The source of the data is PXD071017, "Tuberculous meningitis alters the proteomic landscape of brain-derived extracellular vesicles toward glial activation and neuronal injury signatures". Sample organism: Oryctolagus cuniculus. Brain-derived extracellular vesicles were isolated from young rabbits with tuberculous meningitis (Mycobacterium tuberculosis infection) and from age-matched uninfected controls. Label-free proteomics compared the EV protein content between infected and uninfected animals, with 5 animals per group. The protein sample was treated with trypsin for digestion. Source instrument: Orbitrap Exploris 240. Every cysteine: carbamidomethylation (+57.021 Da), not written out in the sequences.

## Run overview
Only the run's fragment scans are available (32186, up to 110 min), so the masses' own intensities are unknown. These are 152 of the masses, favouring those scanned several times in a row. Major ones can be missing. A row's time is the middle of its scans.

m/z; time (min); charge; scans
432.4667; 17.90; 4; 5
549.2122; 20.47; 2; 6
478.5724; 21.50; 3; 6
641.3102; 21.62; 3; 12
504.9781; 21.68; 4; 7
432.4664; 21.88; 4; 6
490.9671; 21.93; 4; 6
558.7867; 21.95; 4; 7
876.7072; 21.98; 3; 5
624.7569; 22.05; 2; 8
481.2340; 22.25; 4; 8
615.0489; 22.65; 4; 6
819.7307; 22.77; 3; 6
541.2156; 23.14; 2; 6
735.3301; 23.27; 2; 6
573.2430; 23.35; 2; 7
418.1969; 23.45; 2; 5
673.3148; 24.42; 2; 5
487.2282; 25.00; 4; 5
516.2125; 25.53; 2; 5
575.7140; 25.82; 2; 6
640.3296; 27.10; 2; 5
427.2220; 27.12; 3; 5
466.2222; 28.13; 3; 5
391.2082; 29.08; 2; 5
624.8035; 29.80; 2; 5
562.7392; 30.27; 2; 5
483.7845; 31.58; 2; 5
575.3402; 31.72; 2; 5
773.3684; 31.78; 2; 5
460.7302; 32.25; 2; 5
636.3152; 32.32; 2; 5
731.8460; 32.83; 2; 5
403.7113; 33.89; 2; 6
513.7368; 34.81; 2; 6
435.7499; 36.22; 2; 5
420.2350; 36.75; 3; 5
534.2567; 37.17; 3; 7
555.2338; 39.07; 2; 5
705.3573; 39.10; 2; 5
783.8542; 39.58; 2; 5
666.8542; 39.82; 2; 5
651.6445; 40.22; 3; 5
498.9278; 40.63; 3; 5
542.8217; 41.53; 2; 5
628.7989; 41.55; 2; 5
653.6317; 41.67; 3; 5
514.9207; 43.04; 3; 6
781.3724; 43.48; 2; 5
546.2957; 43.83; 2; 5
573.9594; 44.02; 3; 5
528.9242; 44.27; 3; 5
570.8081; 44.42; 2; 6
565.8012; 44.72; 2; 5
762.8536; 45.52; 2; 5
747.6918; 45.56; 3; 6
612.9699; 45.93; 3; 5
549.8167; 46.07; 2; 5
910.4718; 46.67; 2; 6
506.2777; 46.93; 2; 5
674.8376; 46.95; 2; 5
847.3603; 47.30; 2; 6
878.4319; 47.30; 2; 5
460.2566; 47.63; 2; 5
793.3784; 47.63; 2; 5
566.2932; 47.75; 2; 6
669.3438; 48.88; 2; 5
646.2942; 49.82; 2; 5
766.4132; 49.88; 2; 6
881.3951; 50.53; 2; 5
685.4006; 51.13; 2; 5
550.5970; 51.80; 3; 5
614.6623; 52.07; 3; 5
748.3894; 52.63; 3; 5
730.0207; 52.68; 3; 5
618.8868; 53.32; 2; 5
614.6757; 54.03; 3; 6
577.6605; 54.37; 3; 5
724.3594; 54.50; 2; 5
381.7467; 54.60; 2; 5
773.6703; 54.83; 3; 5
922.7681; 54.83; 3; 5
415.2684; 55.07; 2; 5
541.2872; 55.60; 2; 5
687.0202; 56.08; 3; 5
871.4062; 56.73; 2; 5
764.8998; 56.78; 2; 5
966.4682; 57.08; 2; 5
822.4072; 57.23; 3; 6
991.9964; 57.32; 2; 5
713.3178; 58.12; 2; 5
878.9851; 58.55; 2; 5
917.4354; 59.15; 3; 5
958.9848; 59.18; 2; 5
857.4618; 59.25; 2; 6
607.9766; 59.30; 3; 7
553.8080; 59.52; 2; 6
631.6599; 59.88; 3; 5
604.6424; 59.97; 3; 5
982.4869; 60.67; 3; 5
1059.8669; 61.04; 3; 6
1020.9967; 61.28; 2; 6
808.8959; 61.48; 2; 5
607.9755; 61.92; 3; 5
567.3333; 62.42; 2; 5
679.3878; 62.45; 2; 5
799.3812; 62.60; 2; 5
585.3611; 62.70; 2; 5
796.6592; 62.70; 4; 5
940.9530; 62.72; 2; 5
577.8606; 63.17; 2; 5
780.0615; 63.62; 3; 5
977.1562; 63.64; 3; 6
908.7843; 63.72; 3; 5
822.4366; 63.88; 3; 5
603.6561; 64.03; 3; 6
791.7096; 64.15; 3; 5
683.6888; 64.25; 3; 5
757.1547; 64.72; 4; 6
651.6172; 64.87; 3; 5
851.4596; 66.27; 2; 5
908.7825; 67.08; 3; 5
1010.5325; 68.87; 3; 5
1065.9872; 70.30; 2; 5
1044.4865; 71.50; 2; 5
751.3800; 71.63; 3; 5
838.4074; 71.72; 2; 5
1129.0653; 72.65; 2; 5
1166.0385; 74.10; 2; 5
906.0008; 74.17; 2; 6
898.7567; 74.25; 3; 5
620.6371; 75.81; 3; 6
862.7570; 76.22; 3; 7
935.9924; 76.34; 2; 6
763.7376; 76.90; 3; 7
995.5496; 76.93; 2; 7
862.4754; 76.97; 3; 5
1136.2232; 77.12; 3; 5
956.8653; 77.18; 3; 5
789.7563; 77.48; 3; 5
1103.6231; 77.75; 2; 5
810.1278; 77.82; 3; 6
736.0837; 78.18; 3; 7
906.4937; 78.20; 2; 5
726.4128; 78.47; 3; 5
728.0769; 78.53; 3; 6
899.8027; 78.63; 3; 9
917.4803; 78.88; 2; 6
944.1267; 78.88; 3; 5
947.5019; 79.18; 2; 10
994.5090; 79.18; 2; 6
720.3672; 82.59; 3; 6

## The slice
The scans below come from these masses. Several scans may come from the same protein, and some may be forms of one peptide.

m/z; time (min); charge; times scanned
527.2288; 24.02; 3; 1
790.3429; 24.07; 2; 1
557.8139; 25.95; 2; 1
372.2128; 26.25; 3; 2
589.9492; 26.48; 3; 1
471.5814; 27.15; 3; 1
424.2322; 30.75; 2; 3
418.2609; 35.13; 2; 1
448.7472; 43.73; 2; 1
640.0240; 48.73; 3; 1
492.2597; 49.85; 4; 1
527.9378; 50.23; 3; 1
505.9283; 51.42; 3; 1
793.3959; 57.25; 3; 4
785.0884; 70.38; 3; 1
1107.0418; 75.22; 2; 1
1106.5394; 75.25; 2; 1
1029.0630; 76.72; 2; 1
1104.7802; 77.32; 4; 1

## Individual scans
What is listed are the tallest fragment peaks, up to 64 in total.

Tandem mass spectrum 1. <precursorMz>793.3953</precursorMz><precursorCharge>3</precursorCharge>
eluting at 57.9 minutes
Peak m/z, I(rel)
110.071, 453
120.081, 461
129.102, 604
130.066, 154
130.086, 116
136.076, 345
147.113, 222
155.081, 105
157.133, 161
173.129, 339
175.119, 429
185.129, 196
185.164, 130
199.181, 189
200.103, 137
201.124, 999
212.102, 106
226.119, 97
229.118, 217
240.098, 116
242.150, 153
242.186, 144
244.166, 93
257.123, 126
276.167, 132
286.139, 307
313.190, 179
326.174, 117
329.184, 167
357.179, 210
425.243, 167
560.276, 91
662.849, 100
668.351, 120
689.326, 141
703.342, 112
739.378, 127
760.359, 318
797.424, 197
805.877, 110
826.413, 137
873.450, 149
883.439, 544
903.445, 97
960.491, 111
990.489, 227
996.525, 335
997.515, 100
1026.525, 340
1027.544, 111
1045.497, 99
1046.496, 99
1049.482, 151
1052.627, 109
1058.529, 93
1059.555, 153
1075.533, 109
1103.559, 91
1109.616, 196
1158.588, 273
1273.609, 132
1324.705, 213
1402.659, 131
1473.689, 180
Peaks accounted for: -
Likeliest peptide: not identified

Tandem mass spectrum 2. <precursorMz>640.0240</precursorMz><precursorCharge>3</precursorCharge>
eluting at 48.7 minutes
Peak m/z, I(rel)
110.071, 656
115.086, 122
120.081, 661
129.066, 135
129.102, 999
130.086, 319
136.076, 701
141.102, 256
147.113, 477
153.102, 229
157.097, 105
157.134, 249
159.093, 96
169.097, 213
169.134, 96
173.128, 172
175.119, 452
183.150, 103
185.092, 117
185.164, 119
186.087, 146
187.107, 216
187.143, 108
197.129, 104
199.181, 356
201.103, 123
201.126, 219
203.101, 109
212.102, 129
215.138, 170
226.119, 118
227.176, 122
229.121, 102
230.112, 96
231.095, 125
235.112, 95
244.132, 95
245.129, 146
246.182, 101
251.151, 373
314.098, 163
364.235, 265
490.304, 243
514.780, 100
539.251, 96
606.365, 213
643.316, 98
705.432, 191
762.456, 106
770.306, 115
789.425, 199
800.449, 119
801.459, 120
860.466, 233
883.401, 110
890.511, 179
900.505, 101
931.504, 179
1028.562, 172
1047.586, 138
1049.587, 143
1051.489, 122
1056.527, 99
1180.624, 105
Peaks accounted for: 129.102 [y1-H2O]; 120.081 [imm(F)]; 110.071 [imm(H)]; 147.113 [y1]; 251.151 [b2]; 130.086 [y1-NH3]; 364.235 [b3]; 490.304 [y4]; 860.466 [y8]; 606.365 [b5]; 789.425 [y7]; 705.432 [b6]; 890.511 [b8]; 931.504 [y9]; 1028.562 [y10]; 762.456 [b7]; 197.129 [y3^2]; 246.182 [y2]; 514.780 [y10^2]
Likeliest peptide: LHIIEVGQPAAGNQPFVK (prob. 0.99)

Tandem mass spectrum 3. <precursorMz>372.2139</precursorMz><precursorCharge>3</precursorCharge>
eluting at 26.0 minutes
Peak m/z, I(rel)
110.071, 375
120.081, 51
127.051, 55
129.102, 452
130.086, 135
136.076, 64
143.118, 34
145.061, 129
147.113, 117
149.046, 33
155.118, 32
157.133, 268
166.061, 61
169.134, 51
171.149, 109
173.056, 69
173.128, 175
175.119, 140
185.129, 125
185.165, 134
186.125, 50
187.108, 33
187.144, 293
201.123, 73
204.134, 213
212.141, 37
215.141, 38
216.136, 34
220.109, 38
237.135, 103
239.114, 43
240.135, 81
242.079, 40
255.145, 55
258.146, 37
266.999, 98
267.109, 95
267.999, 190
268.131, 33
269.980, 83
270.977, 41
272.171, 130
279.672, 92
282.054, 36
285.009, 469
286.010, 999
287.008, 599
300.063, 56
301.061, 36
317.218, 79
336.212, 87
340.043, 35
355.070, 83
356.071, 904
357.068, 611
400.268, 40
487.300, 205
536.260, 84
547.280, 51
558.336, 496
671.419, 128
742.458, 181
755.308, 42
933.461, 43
Peaks accounted for: 558.336 [y5]; 487.300 [y4]; 742.458 [y7]; 175.119 [y1]; 272.171 [y2]; 145.061 [a2]; 671.419 [y6]; 279.672 [y5^2]; 336.212 [y6^2]; 173.056 [b2]; 255.145 [y2-NH3]; 400.268 [y3]; 242.079 [b3-H2O]
Likeliest peptide: DGSIAIASKPR (prob. 0.99)

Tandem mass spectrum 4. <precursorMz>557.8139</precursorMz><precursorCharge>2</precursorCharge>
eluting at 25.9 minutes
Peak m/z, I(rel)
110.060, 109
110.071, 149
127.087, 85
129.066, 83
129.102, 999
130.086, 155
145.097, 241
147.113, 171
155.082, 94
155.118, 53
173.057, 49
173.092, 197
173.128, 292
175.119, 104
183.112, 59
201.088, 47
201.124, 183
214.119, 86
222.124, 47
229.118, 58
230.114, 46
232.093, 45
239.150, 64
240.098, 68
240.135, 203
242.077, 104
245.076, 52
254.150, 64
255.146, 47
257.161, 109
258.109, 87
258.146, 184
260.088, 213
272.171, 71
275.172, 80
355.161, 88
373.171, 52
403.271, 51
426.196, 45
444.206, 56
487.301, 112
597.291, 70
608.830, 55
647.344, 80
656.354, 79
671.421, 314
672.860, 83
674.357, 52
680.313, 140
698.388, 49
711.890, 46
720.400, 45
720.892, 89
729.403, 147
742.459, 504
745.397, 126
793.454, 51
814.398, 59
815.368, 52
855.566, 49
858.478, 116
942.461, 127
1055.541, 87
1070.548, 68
The same neutral mass as scan 3, at another charge and at about the same time. Recurring here: that scan's b2, y1, y2, y4, y6 and y7.
Peaks accounted for: 742.459 [y7]; 671.421 [y6]; 260.088 [b3]; 240.135 [int GSI-H2O]; 258.146 [int GSI]; 487.301 [y4]; 175.119 [y1]; 242.077 [b3-H2O]; 355.161 [b4-H2O]; 272.171 [y2]; 444.206 [b5]; 373.171 [b4]; 173.057 [b2]; 255.146 [y2-NH3]; 426.196 [b5-H2O]; 232.093 [a3]
Likeliest peptide: DGSIAIASKPR (prob. 0.99)

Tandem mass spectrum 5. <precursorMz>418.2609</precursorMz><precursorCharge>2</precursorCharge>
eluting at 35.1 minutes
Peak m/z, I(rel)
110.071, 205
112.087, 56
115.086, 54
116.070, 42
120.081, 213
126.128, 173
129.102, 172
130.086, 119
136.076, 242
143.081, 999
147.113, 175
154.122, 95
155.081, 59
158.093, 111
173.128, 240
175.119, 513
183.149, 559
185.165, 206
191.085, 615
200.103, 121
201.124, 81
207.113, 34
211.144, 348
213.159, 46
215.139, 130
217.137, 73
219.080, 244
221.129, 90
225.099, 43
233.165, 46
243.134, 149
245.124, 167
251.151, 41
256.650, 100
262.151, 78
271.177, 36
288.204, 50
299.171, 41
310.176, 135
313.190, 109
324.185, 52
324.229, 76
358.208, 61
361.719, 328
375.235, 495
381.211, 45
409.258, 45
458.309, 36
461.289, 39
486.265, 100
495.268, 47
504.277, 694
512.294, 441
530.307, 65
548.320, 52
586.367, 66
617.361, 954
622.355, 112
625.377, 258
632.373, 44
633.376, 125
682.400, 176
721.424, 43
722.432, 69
Peaks accounted for: 183.149 [a2]; 175.119 [y1]; 375.235 [y3]; 512.294 [y4]; 211.144 [b2]; 361.719 [y6^2]; 625.377 [y5]; 110.071 [imm(H)]; 158.093 [y1-NH3]; 313.190 [y5^2]; 256.650 [y4^2]; 324.229 [b3]; 722.432 [y6]; 358.208 [y3-NH3]; 112.087 [imm(R-NH3)]; 548.320 [int PLHTV]; 495.268 [y4-NH3]; 409.258 [p-H2O^2]; 461.289 [b4]
Likeliest peptide: IPLHTVR (prob. 0.99)

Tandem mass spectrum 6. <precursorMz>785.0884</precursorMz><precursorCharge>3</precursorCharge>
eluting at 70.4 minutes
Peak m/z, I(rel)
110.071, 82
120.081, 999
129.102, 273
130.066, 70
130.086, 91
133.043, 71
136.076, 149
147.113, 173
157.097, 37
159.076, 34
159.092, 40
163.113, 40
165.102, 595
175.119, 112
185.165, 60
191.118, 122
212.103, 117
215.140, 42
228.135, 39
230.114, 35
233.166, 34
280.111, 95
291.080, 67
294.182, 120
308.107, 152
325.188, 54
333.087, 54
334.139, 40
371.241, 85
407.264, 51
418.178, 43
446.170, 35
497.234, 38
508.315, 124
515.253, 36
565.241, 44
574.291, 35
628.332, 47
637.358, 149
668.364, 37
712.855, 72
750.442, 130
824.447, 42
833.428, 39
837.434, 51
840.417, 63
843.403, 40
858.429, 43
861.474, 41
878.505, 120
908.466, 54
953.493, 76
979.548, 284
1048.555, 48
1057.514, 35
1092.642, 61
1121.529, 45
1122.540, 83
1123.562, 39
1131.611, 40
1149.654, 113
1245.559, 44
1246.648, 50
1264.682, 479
Peaks accounted for: 120.081 [imm(F)]; 212.103 [int ASA-H2O]; 175.119 [y1]; 110.071 [imm(H)]; 953.493 [y8]; 1048.555 [y9-H2O]; 824.447 [y7]; 833.428 [b8]; 230.114 [int ASA]; 574.291 [y5]
Likeliest peptide: KFDVNASAIQ(deam)VLIEHIGNLDR (prob. 0.25); alternatively KFDVNASAIQVLIEHIGNLDR selected as M+1 (prob. 0.05); alternatively KFDVN(deam)ASAIQVLIEHIGNLDR (prob. 0.05)

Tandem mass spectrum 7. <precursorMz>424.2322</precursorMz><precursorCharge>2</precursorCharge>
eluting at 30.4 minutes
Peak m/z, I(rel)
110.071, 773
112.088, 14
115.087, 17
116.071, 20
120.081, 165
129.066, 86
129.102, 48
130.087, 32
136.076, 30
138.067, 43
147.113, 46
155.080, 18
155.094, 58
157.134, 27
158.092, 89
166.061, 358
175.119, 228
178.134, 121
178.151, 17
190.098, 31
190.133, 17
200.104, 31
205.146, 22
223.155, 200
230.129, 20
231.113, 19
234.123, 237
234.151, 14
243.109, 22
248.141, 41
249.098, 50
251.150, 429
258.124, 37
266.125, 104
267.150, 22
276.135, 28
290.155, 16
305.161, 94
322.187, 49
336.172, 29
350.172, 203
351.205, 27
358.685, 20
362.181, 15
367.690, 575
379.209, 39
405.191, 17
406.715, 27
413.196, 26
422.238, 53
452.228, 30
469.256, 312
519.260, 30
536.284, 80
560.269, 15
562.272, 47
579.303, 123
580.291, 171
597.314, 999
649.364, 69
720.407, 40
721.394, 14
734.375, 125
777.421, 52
Peaks accounted for: 110.071 [imm(H)]; 469.256 [y4]; 266.125 [b2]; 249.098 [b2-NH3]; 129.102 [y1-H2O]; 147.113 [y1]; 379.209 [b3]; 130.087 [y1-NH3]; 452.228 [y4-NH3]; 267.150 [y2-NH3]; 362.181 [b3-NH3]
Likeliest peptide: QHLGQHK (prob. 0.50)

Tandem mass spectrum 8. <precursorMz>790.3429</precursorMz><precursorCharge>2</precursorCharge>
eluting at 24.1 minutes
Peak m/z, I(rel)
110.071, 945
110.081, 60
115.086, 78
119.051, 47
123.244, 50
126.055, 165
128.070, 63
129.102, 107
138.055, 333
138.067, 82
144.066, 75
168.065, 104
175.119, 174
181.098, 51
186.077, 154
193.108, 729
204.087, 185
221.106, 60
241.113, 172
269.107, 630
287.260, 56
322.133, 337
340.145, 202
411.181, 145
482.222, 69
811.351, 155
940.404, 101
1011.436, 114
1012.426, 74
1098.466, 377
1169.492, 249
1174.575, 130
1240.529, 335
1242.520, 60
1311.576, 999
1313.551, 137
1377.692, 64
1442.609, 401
Peaks accounted for: 1311.576 [y12]; 110.071 [imm(H)]; 269.107 [b2]; 1442.609 [y13]; 1098.466 [y9]; 322.133 [b3-H2O]; 1240.529 [y11]; 1169.492 [y10]; 340.145 [b3]; 175.119 [y1]; 241.113 [a2]; 811.351 [y6]; 411.181 [b4]; 1011.436 [y8]; 940.404 [y7]; 482.222 [b5]
Likeliest peptide: HMAAASAECQNYAR (prob. 0.99)

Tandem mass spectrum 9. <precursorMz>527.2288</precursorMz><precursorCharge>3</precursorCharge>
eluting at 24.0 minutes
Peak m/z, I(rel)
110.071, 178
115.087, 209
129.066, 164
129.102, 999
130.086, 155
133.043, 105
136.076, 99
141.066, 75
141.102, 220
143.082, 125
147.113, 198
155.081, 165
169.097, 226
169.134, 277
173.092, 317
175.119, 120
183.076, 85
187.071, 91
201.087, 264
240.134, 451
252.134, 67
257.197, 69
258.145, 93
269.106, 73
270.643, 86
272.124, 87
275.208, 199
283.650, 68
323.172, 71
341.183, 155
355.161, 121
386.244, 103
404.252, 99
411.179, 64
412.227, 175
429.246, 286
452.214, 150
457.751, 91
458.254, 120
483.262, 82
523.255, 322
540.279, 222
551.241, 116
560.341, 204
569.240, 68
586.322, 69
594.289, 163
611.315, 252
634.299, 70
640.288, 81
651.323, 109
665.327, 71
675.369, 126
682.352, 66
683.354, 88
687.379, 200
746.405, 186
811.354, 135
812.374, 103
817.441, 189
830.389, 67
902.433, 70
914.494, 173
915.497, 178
Same neutral mass as scan 8, at another charge and at about the same time. The peaks in common include scan 8's b2, b4, y1 and y6.
Peaks accounted for: 523.255 [y4]; 110.071 [imm(H)]; 811.354 [y6]; 175.119 [y1]; 551.241 [b6-H2O]; 651.323 [y5]; 133.043 [imm(C(cam))]; 136.076 [imm(Y)]; 640.288 [b7]; 269.106 [b2]; 634.299 [y5-NH3]; 569.240 [b6]; 411.179 [b4]
Likeliest peptide: HMAAASAECQNYAR (prob. 0.90)

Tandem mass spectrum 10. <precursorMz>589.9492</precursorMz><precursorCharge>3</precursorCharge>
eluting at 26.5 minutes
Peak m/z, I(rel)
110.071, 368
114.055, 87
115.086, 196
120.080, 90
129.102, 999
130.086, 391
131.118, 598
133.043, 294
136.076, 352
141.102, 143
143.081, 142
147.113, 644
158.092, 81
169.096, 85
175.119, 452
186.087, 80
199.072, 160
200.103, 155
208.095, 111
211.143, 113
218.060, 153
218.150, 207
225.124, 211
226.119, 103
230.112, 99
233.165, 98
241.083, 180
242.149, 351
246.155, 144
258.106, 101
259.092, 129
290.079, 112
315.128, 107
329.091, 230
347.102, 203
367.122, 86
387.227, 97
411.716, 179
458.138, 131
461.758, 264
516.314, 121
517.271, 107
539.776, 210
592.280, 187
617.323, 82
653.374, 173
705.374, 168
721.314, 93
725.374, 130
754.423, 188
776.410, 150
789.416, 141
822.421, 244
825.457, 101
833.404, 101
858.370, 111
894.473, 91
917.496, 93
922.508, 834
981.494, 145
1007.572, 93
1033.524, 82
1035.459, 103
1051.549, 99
Peaks accounted for: 129.102 [y1-H2O]; 922.508 [y9]; 147.113 [y1]; 130.086 [y1-NH3]; 110.071 [imm(H)]; 242.149 [b2]; 133.043 [imm(C(cam))]; 461.758 [y9^2]; 329.091 [int EGC-H2O]; 225.124 [b2-NH3]; 218.150 [y2]; 347.102 [int EGC]; 754.423 [y7]; 592.280 [int PATHNA]; 653.374 [y6]; 516.314 [y5]; 517.271 [y10-H2O^2]; 315.128 [int QEG]; 825.457 [y8]; 1051.549 [y10]
Likeliest peptide: IQEGCEEPATHNALAK (prob. 0.99)
Likely co-fragmented peptide: AASDSEAEELR, 2+, precursor 589.27. Ions: 143.081 [b2]; 175.119 [y1]; 230.112 [b3]; 617.323 [y5]; 833.404 [y7]; 1035.459 [y9]

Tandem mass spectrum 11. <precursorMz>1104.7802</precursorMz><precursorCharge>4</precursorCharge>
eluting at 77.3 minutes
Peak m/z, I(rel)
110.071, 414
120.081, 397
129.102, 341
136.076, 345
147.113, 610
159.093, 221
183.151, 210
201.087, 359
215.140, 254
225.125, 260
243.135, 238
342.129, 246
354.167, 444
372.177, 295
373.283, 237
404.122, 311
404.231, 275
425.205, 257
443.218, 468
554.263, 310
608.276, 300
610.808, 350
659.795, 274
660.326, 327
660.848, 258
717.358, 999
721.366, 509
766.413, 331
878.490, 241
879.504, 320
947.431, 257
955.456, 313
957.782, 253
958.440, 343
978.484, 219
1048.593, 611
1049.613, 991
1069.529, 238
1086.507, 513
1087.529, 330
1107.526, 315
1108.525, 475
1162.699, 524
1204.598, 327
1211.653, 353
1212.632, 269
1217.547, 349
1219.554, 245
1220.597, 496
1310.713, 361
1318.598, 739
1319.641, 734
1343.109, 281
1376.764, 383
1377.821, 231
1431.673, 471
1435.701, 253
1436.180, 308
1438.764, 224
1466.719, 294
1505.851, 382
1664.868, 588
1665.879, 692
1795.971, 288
Peaks accounted for: 717.358 [y6]; 1318.598 [y11]; 147.113 [y1]; 1086.507 [y9]; 721.366 [b7]; 1220.597 [b11]; 1108.525 [b10 isotope]; 1431.673 [y12]; 110.071 [imm(H)]; 120.081 [imm(F)]; 610.808 [b11^2]; 1217.547 [y10]; 136.076 [imm(Y)]; 129.102 [y1-H2O]; 1107.526 [b10]; 955.456 [y8]; 554.263 [b10^2]; 608.276 [b6]; 1466.719 [b13]; 1343.109 [b22^2]; 404.231 [y3]; 659.795 [y11^2]; 159.093 [imm(W)]; 978.484 [b9]
Likeliest peptide: AAEQAHLWAELVFLYDKYEEYDNAIITMMTHPTDAWK selected as M+2 (prob. 0.80); alternatively AAEQAHLWAELVFLYDKYEEYDN(deam)AIITMMTHPTDAWK selected as M+1 (prob. 0.10)

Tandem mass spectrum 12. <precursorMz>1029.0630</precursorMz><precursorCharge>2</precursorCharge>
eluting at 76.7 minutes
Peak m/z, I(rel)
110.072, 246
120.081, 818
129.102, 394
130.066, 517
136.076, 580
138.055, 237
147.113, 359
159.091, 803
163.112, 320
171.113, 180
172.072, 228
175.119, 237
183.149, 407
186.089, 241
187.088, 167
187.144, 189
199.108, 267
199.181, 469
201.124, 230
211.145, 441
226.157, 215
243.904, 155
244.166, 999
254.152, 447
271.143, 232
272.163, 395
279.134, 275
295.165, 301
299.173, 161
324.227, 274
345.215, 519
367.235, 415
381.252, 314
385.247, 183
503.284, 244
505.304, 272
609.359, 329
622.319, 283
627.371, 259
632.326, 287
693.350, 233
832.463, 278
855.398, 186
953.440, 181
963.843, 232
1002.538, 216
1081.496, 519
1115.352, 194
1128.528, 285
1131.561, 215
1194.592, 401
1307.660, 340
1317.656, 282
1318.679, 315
Peaks accounted for: 244.166 [a3]; 159.091 [imm(W)]; 254.152 [b3-H2O]; 367.235 [b4-H2O]; 272.163 [b3]; 129.102 [y1-H2O]; 147.113 [y1]; 609.359 [b6-H2O]; 632.326 [y5]; 1317.656 [y11]; 627.371 [b6]; 503.284 [y4]; 1002.538 [y9]; 385.247 [b4]; 171.113 [b2]
Likeliest peptide: GLTLIELWEGLTVEDIQK (prob. 0.99)
Likely co-fragmented peptide: LLTALNECTEWGQIFILDCLANYTPK, 3+, precursor 1028.51. Ions: 345.215 [y3]; 622.319 [y5]; 1081.496 [y9]; 1194.592 [y10]

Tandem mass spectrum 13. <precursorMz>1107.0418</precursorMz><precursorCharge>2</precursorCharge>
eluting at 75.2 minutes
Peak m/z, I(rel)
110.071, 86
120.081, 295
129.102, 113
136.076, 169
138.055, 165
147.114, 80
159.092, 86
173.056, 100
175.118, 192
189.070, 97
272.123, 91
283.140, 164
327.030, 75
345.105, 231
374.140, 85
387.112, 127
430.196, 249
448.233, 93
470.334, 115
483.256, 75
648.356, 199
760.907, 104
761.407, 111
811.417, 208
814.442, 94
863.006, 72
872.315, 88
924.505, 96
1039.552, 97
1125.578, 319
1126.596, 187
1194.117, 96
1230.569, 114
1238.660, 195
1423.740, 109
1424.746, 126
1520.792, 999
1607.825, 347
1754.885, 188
Peaks accounted for: 1520.792 [y15]; 1607.825 [y16]; 1125.578 [y10]; 120.081 [imm(F)]; 345.105 [b4]; 811.417 [y7]; 648.356 [y6]; 1238.660 [y11]; 175.118 [y1]; 1754.885 [y17]; 136.076 [imm(Y)]; 283.140 [int PGGA]; 1424.746 [y14 isotope]; 761.407 [y15^2 isotope]; 1423.740 [y14]; 760.907 [y15^2]; 173.056 [b2]; 924.505 [y8]; 448.233 [y4]; 483.256 [int PGGAIS]
Likeliest peptide: DGDGIFSPGGAISNLYSIMAAR selected as M+1 (prob. 0.99)

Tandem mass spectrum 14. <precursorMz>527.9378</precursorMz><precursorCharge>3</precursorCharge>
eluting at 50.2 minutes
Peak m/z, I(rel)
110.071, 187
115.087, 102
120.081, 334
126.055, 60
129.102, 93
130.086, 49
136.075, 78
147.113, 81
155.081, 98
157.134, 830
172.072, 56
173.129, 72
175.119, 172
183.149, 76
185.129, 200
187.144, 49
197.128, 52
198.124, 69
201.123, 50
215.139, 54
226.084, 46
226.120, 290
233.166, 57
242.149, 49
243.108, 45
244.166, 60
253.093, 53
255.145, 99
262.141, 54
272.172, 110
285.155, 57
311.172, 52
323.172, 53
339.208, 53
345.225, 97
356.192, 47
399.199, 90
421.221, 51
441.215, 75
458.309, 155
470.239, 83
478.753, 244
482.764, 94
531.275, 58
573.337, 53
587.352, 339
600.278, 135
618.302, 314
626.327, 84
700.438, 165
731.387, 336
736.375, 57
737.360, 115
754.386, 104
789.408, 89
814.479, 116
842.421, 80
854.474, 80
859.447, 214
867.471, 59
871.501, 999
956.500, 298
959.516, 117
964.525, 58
Peaks accounted for: 120.081 [imm(F)]; 110.071 [imm(H)]; 600.278 [b5-H2O]; 737.360 [y6-NH3]; 754.386 [y6]; 482.764 [y8^2]; 129.102 [y1-H2O]; 399.199 [y3]; 626.327 [y5]; 147.113 [y1]; 867.471 [y7]; 964.525 [y8]; 531.275 [y9-H2O^2]; 736.375 [y6-H2O]; 262.141 [y2]; 130.086 [y1-NH3]; 356.192 [int LQN]; 226.084 [b2-NH3]; 243.108 [b2]
Likeliest peptide: QNFIDPLQNLHDK (prob. 0.99)

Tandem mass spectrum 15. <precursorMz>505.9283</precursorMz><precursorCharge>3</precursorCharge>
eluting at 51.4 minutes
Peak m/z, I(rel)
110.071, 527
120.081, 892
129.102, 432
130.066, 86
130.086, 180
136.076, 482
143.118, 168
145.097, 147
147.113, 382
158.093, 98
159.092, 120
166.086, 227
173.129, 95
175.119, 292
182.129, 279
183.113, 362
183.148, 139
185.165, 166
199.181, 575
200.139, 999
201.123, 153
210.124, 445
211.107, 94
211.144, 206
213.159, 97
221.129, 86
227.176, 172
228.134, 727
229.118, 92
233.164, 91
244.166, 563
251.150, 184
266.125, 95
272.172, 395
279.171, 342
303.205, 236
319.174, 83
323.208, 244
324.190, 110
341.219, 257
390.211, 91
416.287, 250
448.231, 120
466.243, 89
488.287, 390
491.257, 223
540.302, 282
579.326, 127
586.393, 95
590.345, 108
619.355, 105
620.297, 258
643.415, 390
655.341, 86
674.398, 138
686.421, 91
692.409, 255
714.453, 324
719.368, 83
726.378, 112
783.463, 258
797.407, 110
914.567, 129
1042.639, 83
Peaks accounted for: 175.119 [y1]; 540.302 [b5]; 201.123 [a2]; 159.092 [imm(W)]; 726.378 [b6]; 158.093 [y1-NH3]; 211.107 [b2-H2O]; 229.118 [b2]; 719.368 [y7]; 319.174 [y3]
Likeliest peptide: DLTLPWATLGESGR (prob. 0.90)

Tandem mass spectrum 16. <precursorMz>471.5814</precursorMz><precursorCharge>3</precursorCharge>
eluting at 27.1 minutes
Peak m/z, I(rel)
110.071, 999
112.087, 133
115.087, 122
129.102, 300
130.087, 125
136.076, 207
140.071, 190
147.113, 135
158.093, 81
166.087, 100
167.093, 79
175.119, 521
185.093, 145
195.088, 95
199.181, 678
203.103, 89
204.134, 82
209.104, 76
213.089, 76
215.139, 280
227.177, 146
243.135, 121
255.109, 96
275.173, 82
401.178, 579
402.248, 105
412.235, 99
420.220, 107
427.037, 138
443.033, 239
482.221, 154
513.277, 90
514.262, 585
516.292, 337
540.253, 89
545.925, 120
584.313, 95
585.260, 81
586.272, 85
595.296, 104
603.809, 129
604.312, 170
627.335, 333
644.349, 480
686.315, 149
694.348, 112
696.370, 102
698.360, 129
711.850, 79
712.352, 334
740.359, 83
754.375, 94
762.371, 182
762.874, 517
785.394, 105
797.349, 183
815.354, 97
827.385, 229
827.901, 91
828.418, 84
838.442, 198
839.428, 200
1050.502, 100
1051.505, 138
Peaks accounted for: 110.071 [imm(H)]; 514.262 [b4]; 401.178 [b3]; 627.335 [b5]; 129.102 [y1-H2O]; 147.113 [y1]; 112.087 [imm(R-NH3)]; 698.360 [y7]; 130.087 [y1-NH3]; 785.394 [y8]; 696.370 [b6-H2O]; 412.235 [y4]; 584.313 [y6]; 513.277 [y5]; 828.418 [b7]; 204.134 [y2]; 275.173 [y3]
Likeliest peptide: REDLLSNATHAGK selected as M+1 (prob. 0.90)
Likely co-fragmented peptide: LLETTDRPDGHQNNLR, 4+, precursor 470.49. Ions: 175.119 [y1]; 227.177 [b2]; 402.248 [y3]; 516.292 [y4]; 644.349 [y5]; 1050.502 [y9]

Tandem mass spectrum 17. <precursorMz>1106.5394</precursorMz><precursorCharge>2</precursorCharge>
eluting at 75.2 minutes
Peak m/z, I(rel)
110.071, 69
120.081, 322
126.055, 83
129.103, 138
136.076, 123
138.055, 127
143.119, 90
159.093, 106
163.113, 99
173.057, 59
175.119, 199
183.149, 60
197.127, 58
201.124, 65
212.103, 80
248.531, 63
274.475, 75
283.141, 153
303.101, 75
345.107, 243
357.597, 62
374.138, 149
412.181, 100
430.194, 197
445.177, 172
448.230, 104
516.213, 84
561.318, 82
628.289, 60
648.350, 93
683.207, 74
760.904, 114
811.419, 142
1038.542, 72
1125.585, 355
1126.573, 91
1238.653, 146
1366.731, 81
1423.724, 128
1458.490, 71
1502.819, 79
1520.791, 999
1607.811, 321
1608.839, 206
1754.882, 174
Peaks accounted for: 1520.791 [y15]; 1125.585 [y10]; 120.081 [imm(F)]; 1607.811 [y16]; 345.107 [b4]; 175.119 [y1]; 1754.882 [y17]; 283.141 [int PGGA]; 1238.653 [y11]; 811.419 [y7]; 1423.724 [y14]; 136.076 [imm(Y)]; 760.904 [y15^2]; 448.230 [y4]; 648.350 [y6]; 561.318 [y5]; 1366.731 [y13]; 212.103 [int PGG]; 1038.542 [y9]; 201.124 [int IS]; 173.057 [b2]
Likeliest peptide: DGDGIFSPGGAISNLYSIMAAR (prob. 0.99)

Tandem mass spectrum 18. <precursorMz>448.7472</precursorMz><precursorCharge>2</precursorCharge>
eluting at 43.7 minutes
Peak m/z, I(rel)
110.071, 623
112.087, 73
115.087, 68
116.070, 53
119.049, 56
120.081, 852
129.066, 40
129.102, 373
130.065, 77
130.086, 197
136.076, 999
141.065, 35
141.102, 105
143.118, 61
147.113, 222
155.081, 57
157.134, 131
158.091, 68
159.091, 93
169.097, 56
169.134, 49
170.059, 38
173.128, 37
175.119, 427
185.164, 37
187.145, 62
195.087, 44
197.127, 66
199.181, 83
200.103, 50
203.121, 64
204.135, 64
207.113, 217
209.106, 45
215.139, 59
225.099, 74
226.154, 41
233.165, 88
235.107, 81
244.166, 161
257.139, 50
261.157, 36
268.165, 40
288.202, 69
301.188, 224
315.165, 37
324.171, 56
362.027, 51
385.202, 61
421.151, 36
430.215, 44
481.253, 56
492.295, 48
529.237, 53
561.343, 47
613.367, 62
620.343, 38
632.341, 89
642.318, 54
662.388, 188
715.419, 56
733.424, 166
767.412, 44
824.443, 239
Peaks accounted for: 136.076 [imm(Y)]; 120.081 [imm(F)]; 129.102 [y1-H2O]; 147.113 [y1]; 207.113 [a2]; 130.086 [y1-NH3]; 662.388 [y6]; 733.424 [y7]; 244.166 [y2]; 235.107 [b2]; 715.419 [y7-H2O]; 226.154 [y2-H2O]
Likeliest peptide: YAGLTFPK (prob. 0.50)

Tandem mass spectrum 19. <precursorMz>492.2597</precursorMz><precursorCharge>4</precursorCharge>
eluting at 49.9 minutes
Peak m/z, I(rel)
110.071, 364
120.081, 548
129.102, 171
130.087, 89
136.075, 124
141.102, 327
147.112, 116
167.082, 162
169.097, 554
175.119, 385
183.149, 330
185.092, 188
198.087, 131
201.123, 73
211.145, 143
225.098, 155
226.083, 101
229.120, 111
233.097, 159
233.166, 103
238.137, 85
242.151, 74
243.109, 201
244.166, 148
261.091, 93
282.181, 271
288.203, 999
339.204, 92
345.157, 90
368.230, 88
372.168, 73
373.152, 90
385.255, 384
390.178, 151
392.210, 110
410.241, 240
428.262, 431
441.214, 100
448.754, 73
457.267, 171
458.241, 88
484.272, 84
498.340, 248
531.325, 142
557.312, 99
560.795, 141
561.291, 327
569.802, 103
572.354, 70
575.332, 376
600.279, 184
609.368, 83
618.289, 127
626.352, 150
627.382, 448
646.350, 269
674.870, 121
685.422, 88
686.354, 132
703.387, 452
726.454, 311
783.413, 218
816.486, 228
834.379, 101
Against scan 14, the neutral mass is about 384.22 Da heavier. Recurring here: that scan's b2. Shifted by that mass, divided by the ion's charge: that scan's y1 to 531.325 (y4 here), y2 to 646.350 (y5 here), y3 to 783.413 (y6 here), y8^2 to 674.870 (y11^2 here).
Peaks accounted for: 288.203 [y2]; 120.081 [imm(F)]; 703.387 [int PLQNLH]; 175.119 [y1]; 110.071 [imm(H)]; 561.291 [y9-NH3^2]; 646.350 [y5]; 783.413 [y6]; 243.109 [b2]; 600.279 [b5-H2O]; 225.098 [b2-H2O]; 390.178 [b3]; 531.325 [y4]; 560.795 [y9-H2O^2]; 618.289 [b5]; 674.870 [y11^2]; 392.210 [y6^2]; 569.802 [y9^2]; 226.083 [b2-NH3]; 339.204 [int PLQ]; 373.152 [b3-NH3]; 372.168 [b3-H2O]; 448.754 [y7^2]
Likeliest peptide: QNFIDPLQNLHDKDLR (prob. 0.99)

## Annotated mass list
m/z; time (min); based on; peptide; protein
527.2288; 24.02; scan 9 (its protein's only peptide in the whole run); HMAAASAECQNYAR; RRBP1 (rests on one peptide)
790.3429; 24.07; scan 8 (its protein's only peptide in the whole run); HMAAASAECQNYAR; RRBP1 (rests on one peptide)
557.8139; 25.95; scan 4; DGSIAIASKPR; OXCT1
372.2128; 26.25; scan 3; DGSIAIASKPR; OXCT1
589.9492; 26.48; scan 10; IQEGCEEPATHNALAK; a variant or close relative of CLTC
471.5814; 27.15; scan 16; REDLLSNATHAGK selected as M+1; -
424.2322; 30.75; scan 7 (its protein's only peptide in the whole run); QHLGQHK (only a guess); KIAA1549 (G1T254), if the peptide is right (rests on one peptide)
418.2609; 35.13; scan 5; IPLHTVR; PPP2R5E
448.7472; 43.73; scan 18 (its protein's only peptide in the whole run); YAGLTFPK (uncertain); MAPK10, if the peptide is right (rests on one peptide)
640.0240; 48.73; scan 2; LHIIEVGQPAAGNQPFVK; a variant or close relative of CLTC
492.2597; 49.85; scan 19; QNFIDPLQNLHDKDLR; SH3GL2
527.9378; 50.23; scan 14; QNFIDPLQNLHDK; SH3GL2
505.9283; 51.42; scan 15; DLTLPWATLGESGR; PSMA8
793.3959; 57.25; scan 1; no label; -
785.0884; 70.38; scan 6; KFDVNASAIQ(deam)VLIEHIGNLDR (only a guess); a variant or close relative of CLTC, if the peptide is right
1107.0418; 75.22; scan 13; DGDGIFSPGGAISNLYSIMAAR selected as M+1; GAD1
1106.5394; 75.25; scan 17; DGDGIFSPGGAISNLYSIMAAR; GAD1
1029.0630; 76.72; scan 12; GLTLIELWEGLTVEDIQK; OXCT1
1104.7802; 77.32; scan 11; AAEQAHLWAELVFLYDKYEEYDNAIITMMTHPTDAWK selected as M+2 (uncertain); CLTC

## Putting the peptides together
- Scans 2, 10 and 11: 3 peptides of Clathrin heavy chain (CLTC, A0A5F9DCD4) or of its close relatives. Scan 6 may belong here too.
- Scans 3, 4 and 12: 2 peptides of Succinyl-CoA:3-ketoacid-coenzyme A transferase (OXCT1, A0A5F9D0E7). These scans cover residues 177-187 and 483-500 of its 520 residues.
- Scans 14 and 19: 2 peptides of SH3 domain containing GRB2 like 2, endophilin A1 (SH3GL2, G1SEX5). These scans cover residues 137-152 of its 352 residues.